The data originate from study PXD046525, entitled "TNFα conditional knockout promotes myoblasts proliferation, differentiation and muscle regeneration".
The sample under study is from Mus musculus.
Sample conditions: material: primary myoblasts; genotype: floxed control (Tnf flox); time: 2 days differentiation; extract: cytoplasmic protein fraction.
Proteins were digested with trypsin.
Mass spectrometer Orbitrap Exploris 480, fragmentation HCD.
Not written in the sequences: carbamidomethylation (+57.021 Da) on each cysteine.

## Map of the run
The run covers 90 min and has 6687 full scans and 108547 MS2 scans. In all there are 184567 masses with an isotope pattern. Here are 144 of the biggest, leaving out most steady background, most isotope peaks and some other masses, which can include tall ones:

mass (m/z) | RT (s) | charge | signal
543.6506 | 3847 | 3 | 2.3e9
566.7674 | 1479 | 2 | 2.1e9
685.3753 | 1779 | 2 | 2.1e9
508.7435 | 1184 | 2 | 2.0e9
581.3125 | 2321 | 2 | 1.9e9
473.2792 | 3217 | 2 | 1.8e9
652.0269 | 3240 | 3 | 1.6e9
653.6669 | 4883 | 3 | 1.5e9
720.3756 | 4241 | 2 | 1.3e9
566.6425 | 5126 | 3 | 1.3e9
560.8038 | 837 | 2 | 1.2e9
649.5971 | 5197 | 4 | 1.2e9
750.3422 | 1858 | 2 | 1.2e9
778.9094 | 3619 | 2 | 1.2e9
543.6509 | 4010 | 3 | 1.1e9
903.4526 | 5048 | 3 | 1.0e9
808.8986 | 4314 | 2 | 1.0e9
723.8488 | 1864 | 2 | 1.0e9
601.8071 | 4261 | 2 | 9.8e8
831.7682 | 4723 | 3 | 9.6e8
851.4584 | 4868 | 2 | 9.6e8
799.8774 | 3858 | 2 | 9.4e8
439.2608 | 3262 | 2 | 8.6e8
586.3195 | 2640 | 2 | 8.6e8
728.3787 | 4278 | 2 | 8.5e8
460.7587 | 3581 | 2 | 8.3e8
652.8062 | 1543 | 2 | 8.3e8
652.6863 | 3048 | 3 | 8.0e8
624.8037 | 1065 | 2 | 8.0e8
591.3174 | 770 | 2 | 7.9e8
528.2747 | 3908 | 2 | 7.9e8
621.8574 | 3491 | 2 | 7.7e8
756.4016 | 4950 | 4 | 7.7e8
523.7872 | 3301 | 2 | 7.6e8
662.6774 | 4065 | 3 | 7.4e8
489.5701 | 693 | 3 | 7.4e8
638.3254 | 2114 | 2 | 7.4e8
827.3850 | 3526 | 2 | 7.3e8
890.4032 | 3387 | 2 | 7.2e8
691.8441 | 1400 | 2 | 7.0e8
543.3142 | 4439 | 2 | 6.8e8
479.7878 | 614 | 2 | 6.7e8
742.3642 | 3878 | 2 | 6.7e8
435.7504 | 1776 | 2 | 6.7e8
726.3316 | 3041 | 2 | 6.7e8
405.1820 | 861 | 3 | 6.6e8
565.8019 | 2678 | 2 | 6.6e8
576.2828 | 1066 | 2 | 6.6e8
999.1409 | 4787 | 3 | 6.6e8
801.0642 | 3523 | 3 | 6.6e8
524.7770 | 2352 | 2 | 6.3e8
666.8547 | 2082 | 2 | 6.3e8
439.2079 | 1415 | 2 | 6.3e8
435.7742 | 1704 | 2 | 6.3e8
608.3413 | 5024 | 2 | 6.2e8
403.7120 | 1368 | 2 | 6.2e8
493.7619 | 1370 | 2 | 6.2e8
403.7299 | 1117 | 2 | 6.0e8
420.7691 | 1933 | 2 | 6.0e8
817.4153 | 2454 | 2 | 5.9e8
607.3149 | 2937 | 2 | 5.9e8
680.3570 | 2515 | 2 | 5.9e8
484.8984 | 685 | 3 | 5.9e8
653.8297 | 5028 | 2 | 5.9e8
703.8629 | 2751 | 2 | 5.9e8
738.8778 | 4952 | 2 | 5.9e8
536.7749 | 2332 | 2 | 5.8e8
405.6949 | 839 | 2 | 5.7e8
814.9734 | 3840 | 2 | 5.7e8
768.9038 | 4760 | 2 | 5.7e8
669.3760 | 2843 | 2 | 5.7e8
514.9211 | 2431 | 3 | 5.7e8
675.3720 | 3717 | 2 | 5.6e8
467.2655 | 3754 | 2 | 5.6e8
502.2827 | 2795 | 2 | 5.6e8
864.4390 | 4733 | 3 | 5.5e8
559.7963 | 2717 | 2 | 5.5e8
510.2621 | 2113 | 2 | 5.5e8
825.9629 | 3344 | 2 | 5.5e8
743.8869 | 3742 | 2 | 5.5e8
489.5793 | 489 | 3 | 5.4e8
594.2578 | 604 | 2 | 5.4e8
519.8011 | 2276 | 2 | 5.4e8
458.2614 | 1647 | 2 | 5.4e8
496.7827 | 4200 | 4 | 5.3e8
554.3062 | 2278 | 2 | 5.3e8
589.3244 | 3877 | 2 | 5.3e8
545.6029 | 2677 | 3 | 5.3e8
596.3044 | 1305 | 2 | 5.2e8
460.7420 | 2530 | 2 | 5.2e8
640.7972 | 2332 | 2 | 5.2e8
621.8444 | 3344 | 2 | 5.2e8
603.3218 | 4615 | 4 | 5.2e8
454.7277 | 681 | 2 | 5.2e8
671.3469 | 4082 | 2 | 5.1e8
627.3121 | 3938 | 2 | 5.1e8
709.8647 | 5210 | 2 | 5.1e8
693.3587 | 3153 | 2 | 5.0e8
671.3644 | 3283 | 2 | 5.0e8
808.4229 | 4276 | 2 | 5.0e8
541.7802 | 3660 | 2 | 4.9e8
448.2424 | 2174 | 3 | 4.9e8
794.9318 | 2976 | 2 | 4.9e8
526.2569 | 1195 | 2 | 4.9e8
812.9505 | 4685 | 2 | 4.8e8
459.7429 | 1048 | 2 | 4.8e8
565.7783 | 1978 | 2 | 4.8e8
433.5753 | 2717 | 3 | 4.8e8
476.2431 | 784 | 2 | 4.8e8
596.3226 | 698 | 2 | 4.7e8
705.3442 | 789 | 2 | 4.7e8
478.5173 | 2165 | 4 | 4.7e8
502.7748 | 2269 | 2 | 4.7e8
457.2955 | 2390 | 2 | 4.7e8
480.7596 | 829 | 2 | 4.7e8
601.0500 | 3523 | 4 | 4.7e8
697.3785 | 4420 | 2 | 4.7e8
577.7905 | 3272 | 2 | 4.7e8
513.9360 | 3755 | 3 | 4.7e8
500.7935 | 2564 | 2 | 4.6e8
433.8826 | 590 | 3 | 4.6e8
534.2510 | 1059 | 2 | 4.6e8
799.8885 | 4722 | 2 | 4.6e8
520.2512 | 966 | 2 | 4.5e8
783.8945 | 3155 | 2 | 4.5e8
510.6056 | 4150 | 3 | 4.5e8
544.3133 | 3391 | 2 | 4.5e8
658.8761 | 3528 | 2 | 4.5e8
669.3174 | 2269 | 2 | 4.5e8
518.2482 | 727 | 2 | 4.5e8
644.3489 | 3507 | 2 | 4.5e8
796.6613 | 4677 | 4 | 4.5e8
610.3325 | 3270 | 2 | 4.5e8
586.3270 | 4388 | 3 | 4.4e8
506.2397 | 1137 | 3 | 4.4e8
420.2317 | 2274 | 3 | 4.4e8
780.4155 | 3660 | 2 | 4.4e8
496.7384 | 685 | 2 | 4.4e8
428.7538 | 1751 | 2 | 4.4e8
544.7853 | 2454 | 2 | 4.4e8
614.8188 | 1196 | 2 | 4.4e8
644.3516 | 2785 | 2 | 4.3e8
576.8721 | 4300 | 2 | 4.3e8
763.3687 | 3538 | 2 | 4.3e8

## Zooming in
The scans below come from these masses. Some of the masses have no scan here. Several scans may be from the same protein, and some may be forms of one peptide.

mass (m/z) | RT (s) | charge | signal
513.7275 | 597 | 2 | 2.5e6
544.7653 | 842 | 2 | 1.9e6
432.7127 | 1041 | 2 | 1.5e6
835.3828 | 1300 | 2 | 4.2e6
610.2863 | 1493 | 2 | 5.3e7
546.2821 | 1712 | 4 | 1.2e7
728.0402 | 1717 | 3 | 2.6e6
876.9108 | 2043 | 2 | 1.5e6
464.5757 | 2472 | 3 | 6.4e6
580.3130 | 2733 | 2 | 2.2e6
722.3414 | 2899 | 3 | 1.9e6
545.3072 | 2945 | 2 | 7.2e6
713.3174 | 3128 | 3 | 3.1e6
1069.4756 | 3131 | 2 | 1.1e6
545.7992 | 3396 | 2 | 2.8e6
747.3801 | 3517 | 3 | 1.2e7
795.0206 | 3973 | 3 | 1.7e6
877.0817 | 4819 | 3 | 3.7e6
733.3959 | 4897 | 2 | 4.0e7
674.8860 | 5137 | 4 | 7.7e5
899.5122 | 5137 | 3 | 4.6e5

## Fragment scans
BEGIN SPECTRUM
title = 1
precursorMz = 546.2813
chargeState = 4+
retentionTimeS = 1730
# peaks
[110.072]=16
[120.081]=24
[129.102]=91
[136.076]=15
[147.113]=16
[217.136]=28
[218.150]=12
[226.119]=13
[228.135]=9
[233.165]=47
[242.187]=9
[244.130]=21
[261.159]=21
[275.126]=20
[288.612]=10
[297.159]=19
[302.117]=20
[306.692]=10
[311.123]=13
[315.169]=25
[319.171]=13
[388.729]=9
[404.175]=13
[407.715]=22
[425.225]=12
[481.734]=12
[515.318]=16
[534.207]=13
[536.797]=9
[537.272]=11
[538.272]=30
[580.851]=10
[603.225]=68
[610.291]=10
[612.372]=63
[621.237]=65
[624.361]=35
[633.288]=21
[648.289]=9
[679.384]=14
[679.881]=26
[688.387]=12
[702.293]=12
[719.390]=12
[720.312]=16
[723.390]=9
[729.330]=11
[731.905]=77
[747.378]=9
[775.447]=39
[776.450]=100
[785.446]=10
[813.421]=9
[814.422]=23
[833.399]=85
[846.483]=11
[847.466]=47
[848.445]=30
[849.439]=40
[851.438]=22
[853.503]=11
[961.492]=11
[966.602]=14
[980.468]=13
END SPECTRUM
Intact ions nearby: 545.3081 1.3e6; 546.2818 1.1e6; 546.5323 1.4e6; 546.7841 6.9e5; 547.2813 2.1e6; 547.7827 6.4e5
First choice: HHSDGSVSQSGHLQLPPVTAK, probability 0.99
From: Tapasin (Tapbp, Q9R233)
Peak identities: immonium H 110.072 | y1-H2O+ 129.102 | y1+ 147.113 | y2+ 218.150 | int(GSV-H2O) 226.119 | int(GSV) 244.130 | b2+ 275.126 | int(VSQ-H2O) 297.159 | b6-H2O++ 302.117 | y6++ 306.692 | b6++ 311.123 | int(VSQ) 315.169 | b8++ 404.175 | y5+ 515.318 | b5+ 534.207 | y11++ 580.851 | b6-H2O+ 603.225 | y6+ 612.372 | b6+ 621.237 | y12++ 624.361 | y13-H2O++ 679.384 | y13-NH3++ 679.881 | y13++ 688.387 | b7-H2O+ 702.293 | b7+ 720.312 | y14-NH3++ 723.390 | b14++ 729.330 | y14++ 731.905 | y9+ 966.602

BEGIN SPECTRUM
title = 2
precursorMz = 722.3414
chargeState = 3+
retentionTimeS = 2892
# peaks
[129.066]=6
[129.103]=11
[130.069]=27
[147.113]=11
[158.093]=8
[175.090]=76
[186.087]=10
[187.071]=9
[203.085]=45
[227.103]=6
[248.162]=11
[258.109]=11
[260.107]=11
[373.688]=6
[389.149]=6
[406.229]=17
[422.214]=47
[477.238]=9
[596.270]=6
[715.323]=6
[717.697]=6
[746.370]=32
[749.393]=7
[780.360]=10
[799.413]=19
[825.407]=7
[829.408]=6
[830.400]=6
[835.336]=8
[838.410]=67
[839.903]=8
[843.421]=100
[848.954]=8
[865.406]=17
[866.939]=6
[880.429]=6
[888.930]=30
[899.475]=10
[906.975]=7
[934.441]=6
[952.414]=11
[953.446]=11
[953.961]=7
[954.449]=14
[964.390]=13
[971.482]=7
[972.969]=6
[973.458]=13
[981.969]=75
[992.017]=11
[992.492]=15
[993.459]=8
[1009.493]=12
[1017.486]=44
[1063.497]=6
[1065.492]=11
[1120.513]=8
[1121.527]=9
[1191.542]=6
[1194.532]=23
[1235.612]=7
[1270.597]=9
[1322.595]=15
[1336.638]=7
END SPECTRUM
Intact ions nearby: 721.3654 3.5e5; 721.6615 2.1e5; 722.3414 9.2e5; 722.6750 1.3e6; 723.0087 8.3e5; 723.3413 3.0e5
First choice: MAGETPELTLEQPPQDASTK + a sodium ion in place of a proton (+21.982 Da) (site open), probability 0.90
From: Apoptosis regulator BAX (Bax, Q07813)
Peak identities: int(AG) 129.066 | y1-H2O+ 129.103 | y1+ 147.113 | a2+ 175.090 | int(GE) 187.071 | b2+ 203.085 | y2+ 248.162 | int(EQ) 258.109 | b3+ 260.107 | y7++ 373.688 | b4+ 389.149 | y4+ 406.229 | y8++ 422.214 | y9-H2O++ 477.238 | int(PPQDAS) 596.270 | y7+ 746.370 | y8-H2O+ 825.407 | y15-H2O++ 829.408 | y15++ 838.410 | y8+ 843.421 | y16-NH3++ 880.429 | y16++ 888.930 | b9+ 952.414 | y9-NH3+ 954.449 | y9+ 971.482 | y18-H2O++ 972.969 | y18-NH3++ 973.458 | y18++ 981.969 | y19++ 1017.486 | b10+ 1065.492 | b11+ 1194.532 | b12+ 1322.595

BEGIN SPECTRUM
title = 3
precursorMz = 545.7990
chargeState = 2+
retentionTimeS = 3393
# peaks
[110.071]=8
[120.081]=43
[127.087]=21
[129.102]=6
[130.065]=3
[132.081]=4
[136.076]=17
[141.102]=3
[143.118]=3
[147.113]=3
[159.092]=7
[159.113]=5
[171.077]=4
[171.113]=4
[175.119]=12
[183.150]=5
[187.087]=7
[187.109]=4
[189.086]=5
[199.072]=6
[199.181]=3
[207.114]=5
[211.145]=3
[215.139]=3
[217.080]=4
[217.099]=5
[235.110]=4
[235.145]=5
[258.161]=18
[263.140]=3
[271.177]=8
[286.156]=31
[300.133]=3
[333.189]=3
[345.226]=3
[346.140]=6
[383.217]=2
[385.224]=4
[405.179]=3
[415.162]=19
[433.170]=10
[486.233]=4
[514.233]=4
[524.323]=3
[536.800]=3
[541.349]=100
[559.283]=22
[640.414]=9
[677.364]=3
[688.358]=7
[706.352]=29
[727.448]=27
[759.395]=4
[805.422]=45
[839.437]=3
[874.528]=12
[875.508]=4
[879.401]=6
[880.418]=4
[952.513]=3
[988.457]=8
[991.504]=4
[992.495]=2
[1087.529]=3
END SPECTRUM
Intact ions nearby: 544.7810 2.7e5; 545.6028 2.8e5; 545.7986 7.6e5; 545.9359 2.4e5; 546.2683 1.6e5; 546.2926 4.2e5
First choice: ESFSVPVGLR, probability 0.99
From: 5'-3' exoribonuclease 1 (Xrn1, P97789)
Peak identities: immonium F 120.081 | int(GL-CO) 143.118 | int(SV-CO) 159.113 | int(GL) 171.113 | y1+ 175.119 | int(SV) 187.109 | a2+ 189.086 | b2-H2O+ 199.072 | int(SF-CO) 207.114 | b2+ 217.080 | int(SF-H2O) 217.099 | int(SF) 235.110 | y5++ 271.177 | y3+ 345.226 | b3-H2O+ 346.140 | b4-H2O+ 433.170 | y5-NH3+ 524.323 | precursor-H2O++ 536.800 | y5+ 541.349 | y6+ 640.414 | y7+ 727.448 | y8+ 874.528

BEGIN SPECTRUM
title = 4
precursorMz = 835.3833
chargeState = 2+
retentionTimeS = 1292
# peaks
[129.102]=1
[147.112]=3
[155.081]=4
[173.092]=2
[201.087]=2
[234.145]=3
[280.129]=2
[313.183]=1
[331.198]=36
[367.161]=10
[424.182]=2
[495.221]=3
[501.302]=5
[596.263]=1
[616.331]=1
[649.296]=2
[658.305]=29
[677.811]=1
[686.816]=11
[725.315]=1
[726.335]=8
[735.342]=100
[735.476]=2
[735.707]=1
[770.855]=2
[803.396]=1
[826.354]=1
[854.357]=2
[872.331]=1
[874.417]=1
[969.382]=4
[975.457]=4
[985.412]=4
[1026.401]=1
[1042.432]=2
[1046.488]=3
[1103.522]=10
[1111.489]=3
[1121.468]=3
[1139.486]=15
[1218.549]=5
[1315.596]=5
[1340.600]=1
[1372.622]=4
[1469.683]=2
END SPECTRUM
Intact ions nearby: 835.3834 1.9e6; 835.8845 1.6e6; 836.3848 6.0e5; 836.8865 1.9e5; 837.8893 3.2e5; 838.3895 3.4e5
First choice: EAPGPN[+0.9840]GATEEDGIPSK, probability 0.99
From: Choline-phosphate cytidylyltransferase A (Pcyt1a, P49586)
Peak identities: y1-H2O+ 129.102 | y1+ 147.112 | int(PG) 155.081 | a2+ 173.092 | b2+ 201.087 | y2+ 234.145 | b3-H2O+ 280.129 | y3-H2O+ 313.183 | y3+ 331.198 | int(PGPN[+0.9840]) 367.161 | int(PGPN[+0.9840]G) 424.182 | int(PGPN[+0.9840]GA) 495.221 | y5+ 501.302 | y6+ 616.331 | y13-H2O++ 649.296 | y13++ 658.305 | y14-H2O++ 677.811 | y14++ 686.816 | y15-H2O++ 726.335 | y15++ 735.342 | y16++ 770.855 | y8+ 874.417 | y9+ 975.457 | y11+ 1103.522 | y12+ 1218.549 | y13+ 1315.596 | y14+ 1372.622 | y15+ 1469.683

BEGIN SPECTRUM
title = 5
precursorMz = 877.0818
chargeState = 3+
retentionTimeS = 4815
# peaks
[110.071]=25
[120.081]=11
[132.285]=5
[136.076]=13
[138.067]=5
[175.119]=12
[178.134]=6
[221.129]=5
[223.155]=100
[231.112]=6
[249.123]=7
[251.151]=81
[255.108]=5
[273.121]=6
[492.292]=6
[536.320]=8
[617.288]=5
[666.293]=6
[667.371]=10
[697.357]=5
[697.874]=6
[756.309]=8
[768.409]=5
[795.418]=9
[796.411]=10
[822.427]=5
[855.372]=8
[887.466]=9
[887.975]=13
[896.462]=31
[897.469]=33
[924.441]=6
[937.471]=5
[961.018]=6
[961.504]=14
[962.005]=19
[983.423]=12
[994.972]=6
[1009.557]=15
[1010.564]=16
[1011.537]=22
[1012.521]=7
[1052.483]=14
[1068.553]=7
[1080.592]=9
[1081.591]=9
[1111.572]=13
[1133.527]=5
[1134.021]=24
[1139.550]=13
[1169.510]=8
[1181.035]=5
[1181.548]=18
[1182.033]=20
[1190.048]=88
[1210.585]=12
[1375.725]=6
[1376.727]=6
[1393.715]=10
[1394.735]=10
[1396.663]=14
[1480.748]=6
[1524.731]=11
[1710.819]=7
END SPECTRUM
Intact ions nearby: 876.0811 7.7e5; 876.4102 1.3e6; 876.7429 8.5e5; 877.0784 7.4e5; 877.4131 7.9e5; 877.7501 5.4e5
First choice: HIPSSMEHSVQWAQDQFEGLFR, probability 0.99
From: Ubiquitin-like modifier-activating enzyme 7 (Uba7, Q9DBK7)
Peak identities: immonium H 110.071 | immonium F 120.081 | y1+ 175.119 | a2+ 223.155 | b2+ 251.151 | y4+ 492.292 | b11++ 617.288 | y6+ 768.409 | y7+ 896.462 | y7+ iso1 897.469 | y15++ 924.441 | y9+ 1139.550 | y20-H2O++ 1181.035 | y20-NH3++ 1181.548 | y20++ 1190.048 | y10+ 1210.585 | y11+ 1396.663 | y12+ 1524.731 | y14+ 1710.819
Apparently also in the isolation window: GSQFTYGDYQSPNTAITQMTFLR/3 at m/z 876.08, with b3+ 273.121 | y4+ 536.320 | y6+ 795.418 | y8+ 1009.557 | y9+ 1080.592

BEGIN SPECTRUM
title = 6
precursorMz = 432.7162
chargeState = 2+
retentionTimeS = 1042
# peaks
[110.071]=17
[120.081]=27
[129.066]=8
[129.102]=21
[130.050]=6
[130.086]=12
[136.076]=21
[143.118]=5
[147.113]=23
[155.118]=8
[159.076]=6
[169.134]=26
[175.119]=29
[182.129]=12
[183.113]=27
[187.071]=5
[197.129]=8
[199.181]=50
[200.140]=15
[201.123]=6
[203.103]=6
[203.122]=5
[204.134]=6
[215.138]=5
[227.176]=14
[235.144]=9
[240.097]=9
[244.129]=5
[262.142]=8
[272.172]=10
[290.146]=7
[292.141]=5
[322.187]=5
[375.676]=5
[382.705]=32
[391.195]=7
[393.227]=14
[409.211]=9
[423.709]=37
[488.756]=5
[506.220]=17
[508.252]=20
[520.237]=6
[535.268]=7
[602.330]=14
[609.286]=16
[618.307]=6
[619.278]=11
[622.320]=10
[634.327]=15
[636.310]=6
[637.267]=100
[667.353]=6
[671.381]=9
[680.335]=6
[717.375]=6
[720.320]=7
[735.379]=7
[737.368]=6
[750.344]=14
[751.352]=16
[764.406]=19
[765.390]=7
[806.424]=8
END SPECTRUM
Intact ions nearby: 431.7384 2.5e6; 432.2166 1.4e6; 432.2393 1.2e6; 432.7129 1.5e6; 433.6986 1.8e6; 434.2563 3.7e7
First choice: EVQDAFR, probability 0.99
From: Adhesion G protein-coupled receptor B3 (Adgrb3, Q80ZF8)
Peak identities: immonium F 120.081 | y1+ 175.119 | a2+ 201.123 | y2+ 322.187 | y3+ 393.227 | precursor-H2O++ 423.709 | y4+ 508.252 | y5-NH3+ 619.278 | y5+ 636.310 | y6-H2O+ 717.375 | y6+ 735.379

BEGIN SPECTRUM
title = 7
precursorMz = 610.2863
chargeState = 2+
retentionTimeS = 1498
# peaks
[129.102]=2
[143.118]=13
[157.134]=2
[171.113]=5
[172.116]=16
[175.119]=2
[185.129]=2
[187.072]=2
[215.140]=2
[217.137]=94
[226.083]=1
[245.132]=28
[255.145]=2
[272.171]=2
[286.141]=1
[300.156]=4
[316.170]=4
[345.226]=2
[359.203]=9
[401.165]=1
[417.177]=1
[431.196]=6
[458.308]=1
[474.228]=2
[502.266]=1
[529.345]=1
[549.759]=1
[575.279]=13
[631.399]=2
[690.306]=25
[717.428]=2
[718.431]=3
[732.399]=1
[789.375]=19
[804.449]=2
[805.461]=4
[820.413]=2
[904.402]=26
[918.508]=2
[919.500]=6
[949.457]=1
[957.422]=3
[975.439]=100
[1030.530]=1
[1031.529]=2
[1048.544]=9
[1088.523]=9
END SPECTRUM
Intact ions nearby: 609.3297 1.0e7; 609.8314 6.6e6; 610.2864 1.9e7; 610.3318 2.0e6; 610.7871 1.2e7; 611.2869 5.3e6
First choice: MIADVDTDSPR, probability 0.99
From: Apoptosis regulator BAX (Bax, Q07813)
Peak identities: int(IA-CO) 157.134 | y1+ 175.119 | int(IA) 185.129 | int(AD) 187.072 | a2+ 217.137 | b2+ 245.132 | y2-NH3+ 255.145 | y2+ 272.171 | int(ADV) 286.141 | int(IAD) 300.156 | b3+ 316.170 | y3+ 359.203 | int(ADVD) 401.165 | b4+ 431.196 | y4+ 474.228 | y5+ 575.279 | y6+ 690.306 | y7+ 789.375 | y8+ 904.402 | y9-H2O+ 957.422 | y9+ 975.439 | y10+ 1088.523

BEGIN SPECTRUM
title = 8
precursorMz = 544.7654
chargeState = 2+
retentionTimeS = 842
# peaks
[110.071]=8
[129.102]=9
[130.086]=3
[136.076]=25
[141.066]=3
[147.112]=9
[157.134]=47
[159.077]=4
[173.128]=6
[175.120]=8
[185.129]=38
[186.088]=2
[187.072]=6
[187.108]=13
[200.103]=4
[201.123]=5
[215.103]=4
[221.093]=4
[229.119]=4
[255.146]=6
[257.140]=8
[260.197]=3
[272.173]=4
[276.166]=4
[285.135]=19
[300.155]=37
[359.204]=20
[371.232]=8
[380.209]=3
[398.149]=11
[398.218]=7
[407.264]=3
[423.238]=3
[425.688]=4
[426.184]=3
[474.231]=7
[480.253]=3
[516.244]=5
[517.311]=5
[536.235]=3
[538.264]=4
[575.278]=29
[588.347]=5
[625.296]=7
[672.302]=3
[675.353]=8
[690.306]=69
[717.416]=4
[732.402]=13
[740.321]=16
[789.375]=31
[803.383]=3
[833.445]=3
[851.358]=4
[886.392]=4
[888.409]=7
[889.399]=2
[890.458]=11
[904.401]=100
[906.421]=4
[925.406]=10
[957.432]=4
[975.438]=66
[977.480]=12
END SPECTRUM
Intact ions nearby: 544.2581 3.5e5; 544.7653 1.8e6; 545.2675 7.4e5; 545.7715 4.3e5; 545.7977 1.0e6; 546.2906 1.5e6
Against scan 7, this peptide measures about 131.04 Da lighter. Shared peaks include scan 7's y2+, y3+, y4+, y5+, y6+, y7+, y8+ and y9+. Moved by the same mass: scan 7's b3+ to 185.129 (b2+ here), b4+ to 300.155 (b3+ here).
First choice: IADVDTDSPR, probability 0.99
From: Apoptosis regulator BAX (Bax, Q07813)
Peak identities: a2+ 157.134 | int(AD-CO) 159.077 | y1+ 175.120 | b2+ 185.129 | int(AD) 187.072 | int(DV-CO) 187.108 | int(DV) 215.103 | y2-NH3+ 255.146 | y2+ 272.173 | b3+ 300.155 | y3+ 359.204 | y4+ 474.231 | y5+ 575.278 | y6+ 690.306 | y7+ 789.375 | y8-H2O+ 886.392 | y8+ 904.401 | y9-H2O+ 957.432 | y9+ 975.438

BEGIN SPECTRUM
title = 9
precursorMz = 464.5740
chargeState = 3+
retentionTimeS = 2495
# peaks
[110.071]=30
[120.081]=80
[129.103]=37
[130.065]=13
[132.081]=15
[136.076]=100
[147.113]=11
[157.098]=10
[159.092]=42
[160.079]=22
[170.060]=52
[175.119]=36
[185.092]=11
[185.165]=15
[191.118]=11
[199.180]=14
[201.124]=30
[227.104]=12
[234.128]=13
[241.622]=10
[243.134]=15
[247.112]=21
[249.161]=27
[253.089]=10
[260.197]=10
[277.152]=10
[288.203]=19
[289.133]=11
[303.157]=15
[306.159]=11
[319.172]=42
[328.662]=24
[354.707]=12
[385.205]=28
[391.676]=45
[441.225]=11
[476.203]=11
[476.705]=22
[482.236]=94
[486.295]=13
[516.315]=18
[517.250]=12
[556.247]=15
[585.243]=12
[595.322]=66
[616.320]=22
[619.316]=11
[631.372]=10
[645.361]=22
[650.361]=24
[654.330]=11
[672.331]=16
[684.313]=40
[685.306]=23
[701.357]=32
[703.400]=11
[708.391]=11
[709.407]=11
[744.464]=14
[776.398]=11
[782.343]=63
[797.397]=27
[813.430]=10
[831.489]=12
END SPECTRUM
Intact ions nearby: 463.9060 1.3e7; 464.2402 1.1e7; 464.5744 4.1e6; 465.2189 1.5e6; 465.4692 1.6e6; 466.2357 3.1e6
First choice: VGDHQFLLYSGR, probability 0.99
From: Uncharacterized protein KIAA2013 (Kiaa2013, Q91X21)
Peak identities: immonium H 110.071 | immonium F 120.081 | a2+ 129.103 | immonium Y 136.076 | b2+ 157.098 | y1+ 175.119 | y4++ 241.622 | y3+ 319.172 | y6++ 354.707 | y4+ 482.236 | y5+ 595.322 | b6+ 684.313 | b7+ 797.397
Apparently also in the isolation window: HHLEVMEELVR/3 at m/z 464.58, with y4+ 516.315 | b4+ 517.250 | b5+ 616.320 | y5+ 645.361 | y6+ 776.398

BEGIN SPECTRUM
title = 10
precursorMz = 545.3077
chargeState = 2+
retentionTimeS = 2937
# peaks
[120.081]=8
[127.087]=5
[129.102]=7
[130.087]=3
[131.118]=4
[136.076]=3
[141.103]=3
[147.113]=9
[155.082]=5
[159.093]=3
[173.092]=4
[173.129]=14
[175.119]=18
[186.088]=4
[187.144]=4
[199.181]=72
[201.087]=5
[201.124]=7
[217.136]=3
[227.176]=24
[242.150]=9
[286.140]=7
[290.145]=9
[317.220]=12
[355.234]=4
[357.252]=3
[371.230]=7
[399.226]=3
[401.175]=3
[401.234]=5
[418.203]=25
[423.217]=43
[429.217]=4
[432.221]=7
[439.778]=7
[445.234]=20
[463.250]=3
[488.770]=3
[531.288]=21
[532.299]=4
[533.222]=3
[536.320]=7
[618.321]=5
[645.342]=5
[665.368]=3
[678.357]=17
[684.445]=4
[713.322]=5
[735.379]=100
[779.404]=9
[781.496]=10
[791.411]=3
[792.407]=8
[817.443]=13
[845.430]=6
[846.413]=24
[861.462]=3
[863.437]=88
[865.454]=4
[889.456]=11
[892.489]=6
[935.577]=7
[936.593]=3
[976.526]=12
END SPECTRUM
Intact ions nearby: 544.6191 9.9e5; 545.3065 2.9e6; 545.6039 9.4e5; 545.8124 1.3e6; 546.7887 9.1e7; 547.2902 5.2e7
First choice: LLQGFIQDR, probability 0.99
From: Apoptosis regulator BAX (Bax, Q07813)
Peak identities: immonium F 120.081 | y1+ 175.119 | int(QG) 186.088 | a2+ 199.181 | b2+ 227.176 | int(LQ) 242.150 | y2+ 290.145 | b3+ 355.234 | y3-NH3+ 401.175 | y3+ 418.203 | y7-H2O++ 423.217 | y7++ 432.221 | y4+ 531.288 | y5+ 678.357 | y6+ 735.379 | y7-H2O+ 845.430 | y7-NH3+ 846.413 | y7+ 863.437 | y8+ 976.526

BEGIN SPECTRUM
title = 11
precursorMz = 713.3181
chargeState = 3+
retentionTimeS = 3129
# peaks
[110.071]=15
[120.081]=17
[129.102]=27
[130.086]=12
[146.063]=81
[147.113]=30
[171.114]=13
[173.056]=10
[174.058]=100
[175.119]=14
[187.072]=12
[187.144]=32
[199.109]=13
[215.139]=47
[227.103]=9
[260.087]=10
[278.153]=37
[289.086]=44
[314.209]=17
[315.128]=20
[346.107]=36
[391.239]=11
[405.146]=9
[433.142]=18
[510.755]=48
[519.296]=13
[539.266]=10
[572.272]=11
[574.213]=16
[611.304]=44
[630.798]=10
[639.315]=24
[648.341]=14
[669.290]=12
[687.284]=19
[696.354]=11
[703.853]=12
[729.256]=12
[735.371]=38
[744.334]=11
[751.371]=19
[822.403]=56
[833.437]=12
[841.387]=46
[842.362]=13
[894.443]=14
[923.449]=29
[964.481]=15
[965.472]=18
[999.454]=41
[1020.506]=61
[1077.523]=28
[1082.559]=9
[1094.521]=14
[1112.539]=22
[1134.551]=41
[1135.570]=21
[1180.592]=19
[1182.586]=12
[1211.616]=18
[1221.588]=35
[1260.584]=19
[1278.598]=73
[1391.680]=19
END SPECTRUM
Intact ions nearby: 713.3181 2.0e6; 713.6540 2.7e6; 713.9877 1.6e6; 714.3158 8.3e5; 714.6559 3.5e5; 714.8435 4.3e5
First choice: [+42.0106]-MDGSGEQLGSGGPTSSEQIMK, probability 0.99
From: Apoptosis regulator BAX (Bax, Q07813)
Peak identities: y1-H2O+ 129.102 | y1-NH3+ 130.086 | a1+ 146.063 | y1+ 147.113 | int(LG) 171.114 | int(DG) 173.056 | b1+ 174.058 | int(GE) 187.072 | int(PT) 199.109 | int(DGS) 260.087 | y2+ 278.153 | b2+ 289.086 | int(GEQ) 315.128 | b3+ 346.107 | y3+ 391.239 | a4+ 405.146 | b4+ 433.142 | y9++ 510.755 | y4+ 519.296 | y10++ 539.266 | y13-H2O++ 630.798 | y5+ 648.341 | y14++ 696.354 | b7-H2O+ 729.256 | y6+ 735.371 | y15-H2O++ 751.371 | y7+ 822.403 | y8+ 923.449 | y9+ 1020.506 | y10+ 1077.523 | y11+ 1134.551 | y12+ 1221.588 | y13-H2O+ 1260.584 | y13+ 1278.598 | y14+ 1391.680

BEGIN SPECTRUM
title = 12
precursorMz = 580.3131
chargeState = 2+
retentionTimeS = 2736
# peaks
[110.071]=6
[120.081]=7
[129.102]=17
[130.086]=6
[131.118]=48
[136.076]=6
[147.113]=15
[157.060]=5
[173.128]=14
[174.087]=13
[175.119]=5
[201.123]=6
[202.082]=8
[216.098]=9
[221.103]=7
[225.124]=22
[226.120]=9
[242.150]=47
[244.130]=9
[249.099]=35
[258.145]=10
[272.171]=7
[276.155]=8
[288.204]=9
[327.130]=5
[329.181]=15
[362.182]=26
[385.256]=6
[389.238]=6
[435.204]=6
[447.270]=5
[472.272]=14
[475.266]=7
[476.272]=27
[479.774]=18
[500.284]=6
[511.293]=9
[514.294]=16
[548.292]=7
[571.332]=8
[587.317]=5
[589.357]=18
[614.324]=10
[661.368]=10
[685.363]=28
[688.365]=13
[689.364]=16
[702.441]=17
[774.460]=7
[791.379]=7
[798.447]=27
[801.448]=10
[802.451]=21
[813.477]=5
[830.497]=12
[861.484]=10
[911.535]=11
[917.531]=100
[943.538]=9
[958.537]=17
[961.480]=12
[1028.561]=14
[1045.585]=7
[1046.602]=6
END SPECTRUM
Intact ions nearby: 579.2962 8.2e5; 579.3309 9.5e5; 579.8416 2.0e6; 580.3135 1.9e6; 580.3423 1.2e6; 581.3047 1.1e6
First choice: [-17.0265]-QHLLANDIPR, probability 0.99
From: Ras-related protein Rab-33B (Rab33b, O35963)
Peak identities: immonium H 110.071 | y1+ 175.119 | a2+ 221.103 | b2+ 249.099 | y2+ 272.171 | b3+ 362.182 | y3+ 385.256 | a4+ 447.270 | b4+ 475.266 | y4+ 500.284 | y5+ 614.324 | y6+ 685.363 | y7+ 798.447 | y8+ 911.535
Apparently also in the isolation window: LQSQLLSIEK/2 at m/z 579.84, with y1+ 147.113 | b2+ 242.150 | y2+ 276.155 | b3+ 329.181 | y3+ 389.238 | y4+ 476.272 | y5+ 589.357 | y6+ 702.441 | y7+ 830.497 | y8+ 917.531 | y9+ 1045.585

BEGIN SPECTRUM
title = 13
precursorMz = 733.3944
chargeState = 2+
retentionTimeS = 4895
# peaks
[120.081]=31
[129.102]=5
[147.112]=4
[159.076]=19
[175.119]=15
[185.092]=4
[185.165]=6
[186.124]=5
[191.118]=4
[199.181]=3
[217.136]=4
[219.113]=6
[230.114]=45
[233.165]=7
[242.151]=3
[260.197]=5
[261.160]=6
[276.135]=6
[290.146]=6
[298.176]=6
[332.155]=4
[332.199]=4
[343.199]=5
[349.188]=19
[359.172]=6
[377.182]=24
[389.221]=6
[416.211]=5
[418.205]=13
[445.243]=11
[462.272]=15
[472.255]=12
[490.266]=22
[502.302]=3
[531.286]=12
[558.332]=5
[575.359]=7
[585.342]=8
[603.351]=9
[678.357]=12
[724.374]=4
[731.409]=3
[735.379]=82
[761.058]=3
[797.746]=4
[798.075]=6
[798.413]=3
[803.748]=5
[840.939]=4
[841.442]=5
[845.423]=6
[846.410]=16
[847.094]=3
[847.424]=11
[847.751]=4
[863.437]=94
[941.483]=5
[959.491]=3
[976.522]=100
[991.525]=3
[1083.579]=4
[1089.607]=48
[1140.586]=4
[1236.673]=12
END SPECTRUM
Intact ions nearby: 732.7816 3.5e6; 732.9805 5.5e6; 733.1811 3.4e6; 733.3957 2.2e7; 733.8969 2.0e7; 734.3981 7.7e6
Compared with scan 10, the neutral mass is about 376.17 Da heavier. Recurring here: scan 10's y1+, y2+, y3+, y4+, y5+, y6+, y7+ and y8+. Shifted by that mass: scan 10's b2+ to 603.351 (b6+ here), b3+ to 731.409 (b7+ here).
First choice: TGAFLLQGFIQDR, probability 0.99
From: Apoptosis regulator BAX (Bax, Q07813)
Peak identities: immonium F 120.081 | b2+ 159.076 | y1+ 175.119 | int(AF-CO) 191.118 | int(AF) 219.113 | b3+ 230.114 | int(FL-CO) 233.165 | int(LQ) 242.151 | int(FL) 261.160 | int(GAF) 276.135 | y2+ 290.146 | int(AFL) 332.199 | a4+ 349.188 | b4-H2O+ 359.172 | b4+ 377.182 | int(FIQ) 389.221 | y3+ 418.205 | a5+ 462.272 | b5-H2O+ 472.255 | b5+ 490.266 | int(FLLQ) 502.302 | y4+ 531.286 | a6+ 575.359 | b6-H2O+ 585.342 | b6+ 603.351 | y5+ 678.357 | b7+ 731.409 | y6+ 735.379 | y7-H2O+ 845.423 | y7-NH3+ 846.410 | y7+ 863.437 | y8-NH3+ 959.491 | y8+ 976.522 | y9+ 1089.607 | y10+ 1236.673

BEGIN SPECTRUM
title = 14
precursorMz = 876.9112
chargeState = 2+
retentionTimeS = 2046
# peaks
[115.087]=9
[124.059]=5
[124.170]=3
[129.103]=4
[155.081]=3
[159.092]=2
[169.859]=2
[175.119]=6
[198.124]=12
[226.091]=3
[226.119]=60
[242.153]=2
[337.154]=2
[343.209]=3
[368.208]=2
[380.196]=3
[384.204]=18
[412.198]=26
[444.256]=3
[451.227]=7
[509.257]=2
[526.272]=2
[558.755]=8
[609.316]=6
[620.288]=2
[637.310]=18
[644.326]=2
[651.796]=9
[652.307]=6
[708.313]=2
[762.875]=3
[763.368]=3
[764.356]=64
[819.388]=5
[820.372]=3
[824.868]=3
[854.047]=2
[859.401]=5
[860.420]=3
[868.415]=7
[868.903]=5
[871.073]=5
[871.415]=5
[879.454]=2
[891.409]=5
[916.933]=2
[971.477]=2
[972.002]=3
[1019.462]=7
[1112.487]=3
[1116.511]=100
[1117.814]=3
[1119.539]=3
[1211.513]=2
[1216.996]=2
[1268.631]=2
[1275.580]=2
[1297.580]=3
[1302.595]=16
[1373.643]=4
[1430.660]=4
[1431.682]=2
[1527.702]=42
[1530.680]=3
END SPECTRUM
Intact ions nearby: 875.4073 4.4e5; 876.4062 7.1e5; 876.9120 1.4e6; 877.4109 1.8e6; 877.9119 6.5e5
First choice: PQPGAWPGASCAETPAR, probability 0.99
From: Ubiquitin thioesterase otulin (Otulin, Q3UCV8)
Peak identities: int(PG) 155.081 | immonium W 159.092 | y1+ 175.119 | a2+ 198.124 | b2+ 226.119 | y3+ 343.209 | b4+ 380.196 | int(PGAW) 412.198 | y4+ 444.256 | b5+ 451.227 | y11++ 558.755 | a6+ 609.316 | b6-NH3+ 620.288 | b6+ 637.310 | y6+ 644.326 | y12++ 651.796 | y15++ 764.356 | y16-H2O++ 819.388 | y8+ 891.409 | y10+ 1019.462 | y11+ 1116.511 | y12+ 1302.595 | y13+ 1373.643 | y14+ 1430.660 | y15+ 1527.702

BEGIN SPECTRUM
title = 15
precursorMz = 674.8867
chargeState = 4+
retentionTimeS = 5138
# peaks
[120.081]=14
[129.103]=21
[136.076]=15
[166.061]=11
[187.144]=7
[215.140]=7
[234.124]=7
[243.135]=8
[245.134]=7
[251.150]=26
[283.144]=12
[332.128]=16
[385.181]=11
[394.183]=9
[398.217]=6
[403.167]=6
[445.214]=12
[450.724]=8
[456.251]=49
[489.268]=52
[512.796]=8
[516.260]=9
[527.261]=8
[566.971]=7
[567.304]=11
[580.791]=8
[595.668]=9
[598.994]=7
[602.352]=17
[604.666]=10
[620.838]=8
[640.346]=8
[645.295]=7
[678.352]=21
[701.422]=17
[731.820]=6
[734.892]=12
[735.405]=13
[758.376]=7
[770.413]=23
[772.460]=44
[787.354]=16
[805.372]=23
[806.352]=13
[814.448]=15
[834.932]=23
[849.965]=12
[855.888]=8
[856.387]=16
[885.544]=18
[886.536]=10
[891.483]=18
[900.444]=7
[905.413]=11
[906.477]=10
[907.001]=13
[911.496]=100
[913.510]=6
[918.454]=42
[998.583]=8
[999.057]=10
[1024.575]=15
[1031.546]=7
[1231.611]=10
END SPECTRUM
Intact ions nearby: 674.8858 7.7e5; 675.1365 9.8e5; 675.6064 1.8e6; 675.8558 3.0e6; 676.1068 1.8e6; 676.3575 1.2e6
First choice: IHFELGKPFKPFEQLLAVLPSASK, probability 0.90
From: 5'-3' exoribonuclease 1 (Xrn1, P97789)
Peak identities: immonium F 120.081 | y1-H2O+ 129.103 | y5++ 245.134 | b2+ 251.150 | b3+ 398.217 | y5+ 489.268 | b4+ 527.261 | b14+++ 566.971 | b14+++ iso1 567.304 | y6+ 602.352 | b15+++ 604.666 | b5+ 640.346 | y7+ 701.422 | y8+ 772.460 | b14++ 849.965 | y9+ 885.544

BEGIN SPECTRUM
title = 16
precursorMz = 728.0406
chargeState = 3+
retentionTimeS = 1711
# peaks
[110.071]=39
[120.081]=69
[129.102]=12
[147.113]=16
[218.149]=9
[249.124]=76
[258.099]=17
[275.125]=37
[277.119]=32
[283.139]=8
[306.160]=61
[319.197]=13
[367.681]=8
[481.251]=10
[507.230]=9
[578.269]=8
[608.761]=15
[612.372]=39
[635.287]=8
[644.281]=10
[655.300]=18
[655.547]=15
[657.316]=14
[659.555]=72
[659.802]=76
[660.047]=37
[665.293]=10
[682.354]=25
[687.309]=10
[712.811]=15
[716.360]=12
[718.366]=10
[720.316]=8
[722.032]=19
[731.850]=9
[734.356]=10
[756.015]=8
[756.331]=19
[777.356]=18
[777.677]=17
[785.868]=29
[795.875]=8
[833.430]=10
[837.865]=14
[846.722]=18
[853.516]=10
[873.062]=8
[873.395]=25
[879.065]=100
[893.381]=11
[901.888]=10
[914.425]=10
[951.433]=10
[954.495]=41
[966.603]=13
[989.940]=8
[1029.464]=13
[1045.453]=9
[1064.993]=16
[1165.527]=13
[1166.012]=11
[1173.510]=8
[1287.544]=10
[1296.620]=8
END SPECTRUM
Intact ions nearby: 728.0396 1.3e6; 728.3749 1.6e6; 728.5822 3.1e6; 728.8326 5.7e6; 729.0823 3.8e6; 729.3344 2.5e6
Same neutral mass as scan 1, in a different charge state and at about the same time. Recurring here: scan 1's b2+, b7+, y1+, y2+, y6+ and y9+.
First choice: HHSDGSVSQSGHLQLPPVTAK, probability 0.90
From: Tapasin (Tapbp, Q9R233)
Peak identities: immonium H 110.071 | y1-H2O+ 129.102 | y1+ 147.113 | y2+ 218.149 | b2+ 275.125 | y3+ 319.197 | b12++ 608.761 | y6+ 612.372 | b13++ 665.293 | y20+++ 682.354 | b7+ 720.316 | precursor-H2O+++ 722.032 | b15-NH3++ 777.356 | b15++ 785.868 | y8+ 853.516 | y19++ 954.495 | y9+ 966.603

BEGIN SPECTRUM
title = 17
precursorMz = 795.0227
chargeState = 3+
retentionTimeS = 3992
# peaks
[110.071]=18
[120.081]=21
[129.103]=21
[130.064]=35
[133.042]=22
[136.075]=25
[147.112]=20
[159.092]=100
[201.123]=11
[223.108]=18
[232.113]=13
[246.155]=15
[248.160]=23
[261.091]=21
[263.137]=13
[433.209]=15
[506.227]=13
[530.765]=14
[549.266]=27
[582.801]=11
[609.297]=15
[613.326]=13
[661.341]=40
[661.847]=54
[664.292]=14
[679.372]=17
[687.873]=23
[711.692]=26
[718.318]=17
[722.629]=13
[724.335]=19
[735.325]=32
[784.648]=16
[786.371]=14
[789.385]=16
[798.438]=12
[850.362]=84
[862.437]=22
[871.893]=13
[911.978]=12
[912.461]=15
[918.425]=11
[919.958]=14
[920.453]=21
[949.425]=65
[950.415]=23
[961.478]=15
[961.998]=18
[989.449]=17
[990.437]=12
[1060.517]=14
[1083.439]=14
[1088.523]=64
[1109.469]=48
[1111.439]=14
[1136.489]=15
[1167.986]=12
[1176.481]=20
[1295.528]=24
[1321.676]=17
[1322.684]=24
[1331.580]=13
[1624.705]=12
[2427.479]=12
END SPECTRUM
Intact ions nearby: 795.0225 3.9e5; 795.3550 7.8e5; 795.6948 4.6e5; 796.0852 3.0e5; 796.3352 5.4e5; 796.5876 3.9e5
First choice: LGTYMGHTGAVWCVDADWDTK, probability 0.99
From: Eukaryotic translation initiation factor 3 subunit I (Eif3i, Q9QZD9)
Peak identities: immonium H 110.071 | y1-H2O+ 129.103 | immonium C(cam) 133.042 | immonium Y 136.075 | y1+ 147.112 | immonium W 159.092 | y2+ 248.160 | y4+ 549.266 | y5+ 664.292 | y6-NH3+ 718.318 | y6+ 735.325 | y7+ 850.362 | y15-H2O++ 871.893 | b9+ 918.425 | y8+ 949.425 | b10+ 989.449 | a11+ 1060.517 | b11+ 1088.523 | y9+ 1109.469 | y10+ 1295.528

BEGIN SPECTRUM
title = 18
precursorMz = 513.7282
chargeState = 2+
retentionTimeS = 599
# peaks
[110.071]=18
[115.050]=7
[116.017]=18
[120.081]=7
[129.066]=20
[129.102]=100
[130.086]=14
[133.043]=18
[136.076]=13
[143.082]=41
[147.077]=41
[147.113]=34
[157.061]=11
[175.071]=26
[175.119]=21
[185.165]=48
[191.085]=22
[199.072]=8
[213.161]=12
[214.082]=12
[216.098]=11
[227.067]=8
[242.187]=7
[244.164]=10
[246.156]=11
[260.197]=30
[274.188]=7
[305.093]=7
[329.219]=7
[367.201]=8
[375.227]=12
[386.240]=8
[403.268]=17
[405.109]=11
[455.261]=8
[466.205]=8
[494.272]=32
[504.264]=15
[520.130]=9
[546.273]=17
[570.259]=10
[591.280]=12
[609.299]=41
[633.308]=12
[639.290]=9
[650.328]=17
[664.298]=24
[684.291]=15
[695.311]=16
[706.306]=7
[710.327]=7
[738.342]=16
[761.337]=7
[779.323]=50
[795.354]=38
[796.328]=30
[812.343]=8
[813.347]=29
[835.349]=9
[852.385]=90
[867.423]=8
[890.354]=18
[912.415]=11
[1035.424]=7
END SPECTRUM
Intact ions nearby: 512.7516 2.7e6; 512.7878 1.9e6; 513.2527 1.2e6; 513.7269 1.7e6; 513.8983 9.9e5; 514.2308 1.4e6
First choice: SSGGEDGYVR, probability 0.99
From: Eukaryotic translation initiation factor 3 subunit I (Eif3i, Q9QZD9)
Peak identities: immonium Y 136.076 | a2+ 147.077 | b2-H2O+ 157.061 | b2+ 175.071 | y1+ 175.119 | b3-H2O+ 214.082 | y2+ 274.188 | y4+ 494.272 | y5+ 609.299 | y6+ 738.342 | y8+ 852.385

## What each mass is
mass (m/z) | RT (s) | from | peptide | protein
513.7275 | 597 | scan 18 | SSGGEDGYVR | Eif3i
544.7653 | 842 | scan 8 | IADVDTDSPR | Bax
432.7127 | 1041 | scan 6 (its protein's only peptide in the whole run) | EVQDAFR | Adgrb3 (rests on one peptide)
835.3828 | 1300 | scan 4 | EAPGPN[+0.9840]GATEEDGIPSK | Pcyt1a
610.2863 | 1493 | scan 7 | MIADVDTDSPR | Bax
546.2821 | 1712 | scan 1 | HHSDGSVSQSGHLQLPPVTAK | Tapbp
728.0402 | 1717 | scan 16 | HHSDGSVSQSGHLQLPPVTAK | Tapbp
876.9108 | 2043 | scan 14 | PQPGAWPGASCAETPAR | Otulin
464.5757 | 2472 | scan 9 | VGDHQFLLYSGR | Kiaa2013
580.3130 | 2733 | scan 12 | [-17.0265]-QHLLANDIPR | Rab33b
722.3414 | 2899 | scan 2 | MAGETPELTLEQPPQDASTK with a sodium ion in place of a proton (+21.982 Da); the site is not settled | Bax
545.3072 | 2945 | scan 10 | LLQGFIQDR | Bax
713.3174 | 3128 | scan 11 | [+42.0106]-MDGSGEQLGSGGPTSSEQIMK | Bax
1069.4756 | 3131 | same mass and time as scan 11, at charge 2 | [+42.0106]-MDGSGEQLGSGGPTSSEQIMK | Bax
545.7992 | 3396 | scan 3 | ESFSVPVGLR | Xrn1
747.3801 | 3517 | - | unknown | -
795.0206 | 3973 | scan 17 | LGTYMGHTGAVWCVDADWDTK | Eif3i
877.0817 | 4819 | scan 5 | HIPSSMEHSVQWAQDQFEGLFR | Uba7
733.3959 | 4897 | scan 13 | TGAFLLQGFIQDR | Bax
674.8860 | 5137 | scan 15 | IHFELGKPFKPFEQLLAVLPSASK | Xrn1
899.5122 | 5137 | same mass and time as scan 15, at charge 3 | IHFELGKPFKPFEQLLAVLPSASK | Xrn1

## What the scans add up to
- Scans 2, 7, 8, 10, 11 and 13: 6 peptides of Apoptosis regulator BAX (Bax, Q07813). These scans cover residues 1-34, 38-57 and 79-89 of its 192 residues.
- Scans 3 and 15: 2 peptides of 5'-3' exoribonuclease 1 (Xrn1, P97789). These scans cover residues 500-523 and 1114-1123 of its 1719 residues.
- Scans 17 and 18: 2 peptides of Eukaryotic translation initiation factor 3 subunit I (Eif3i, Q9QZD9). These scans cover residues 45-65 and 301-310 of its 325 residues.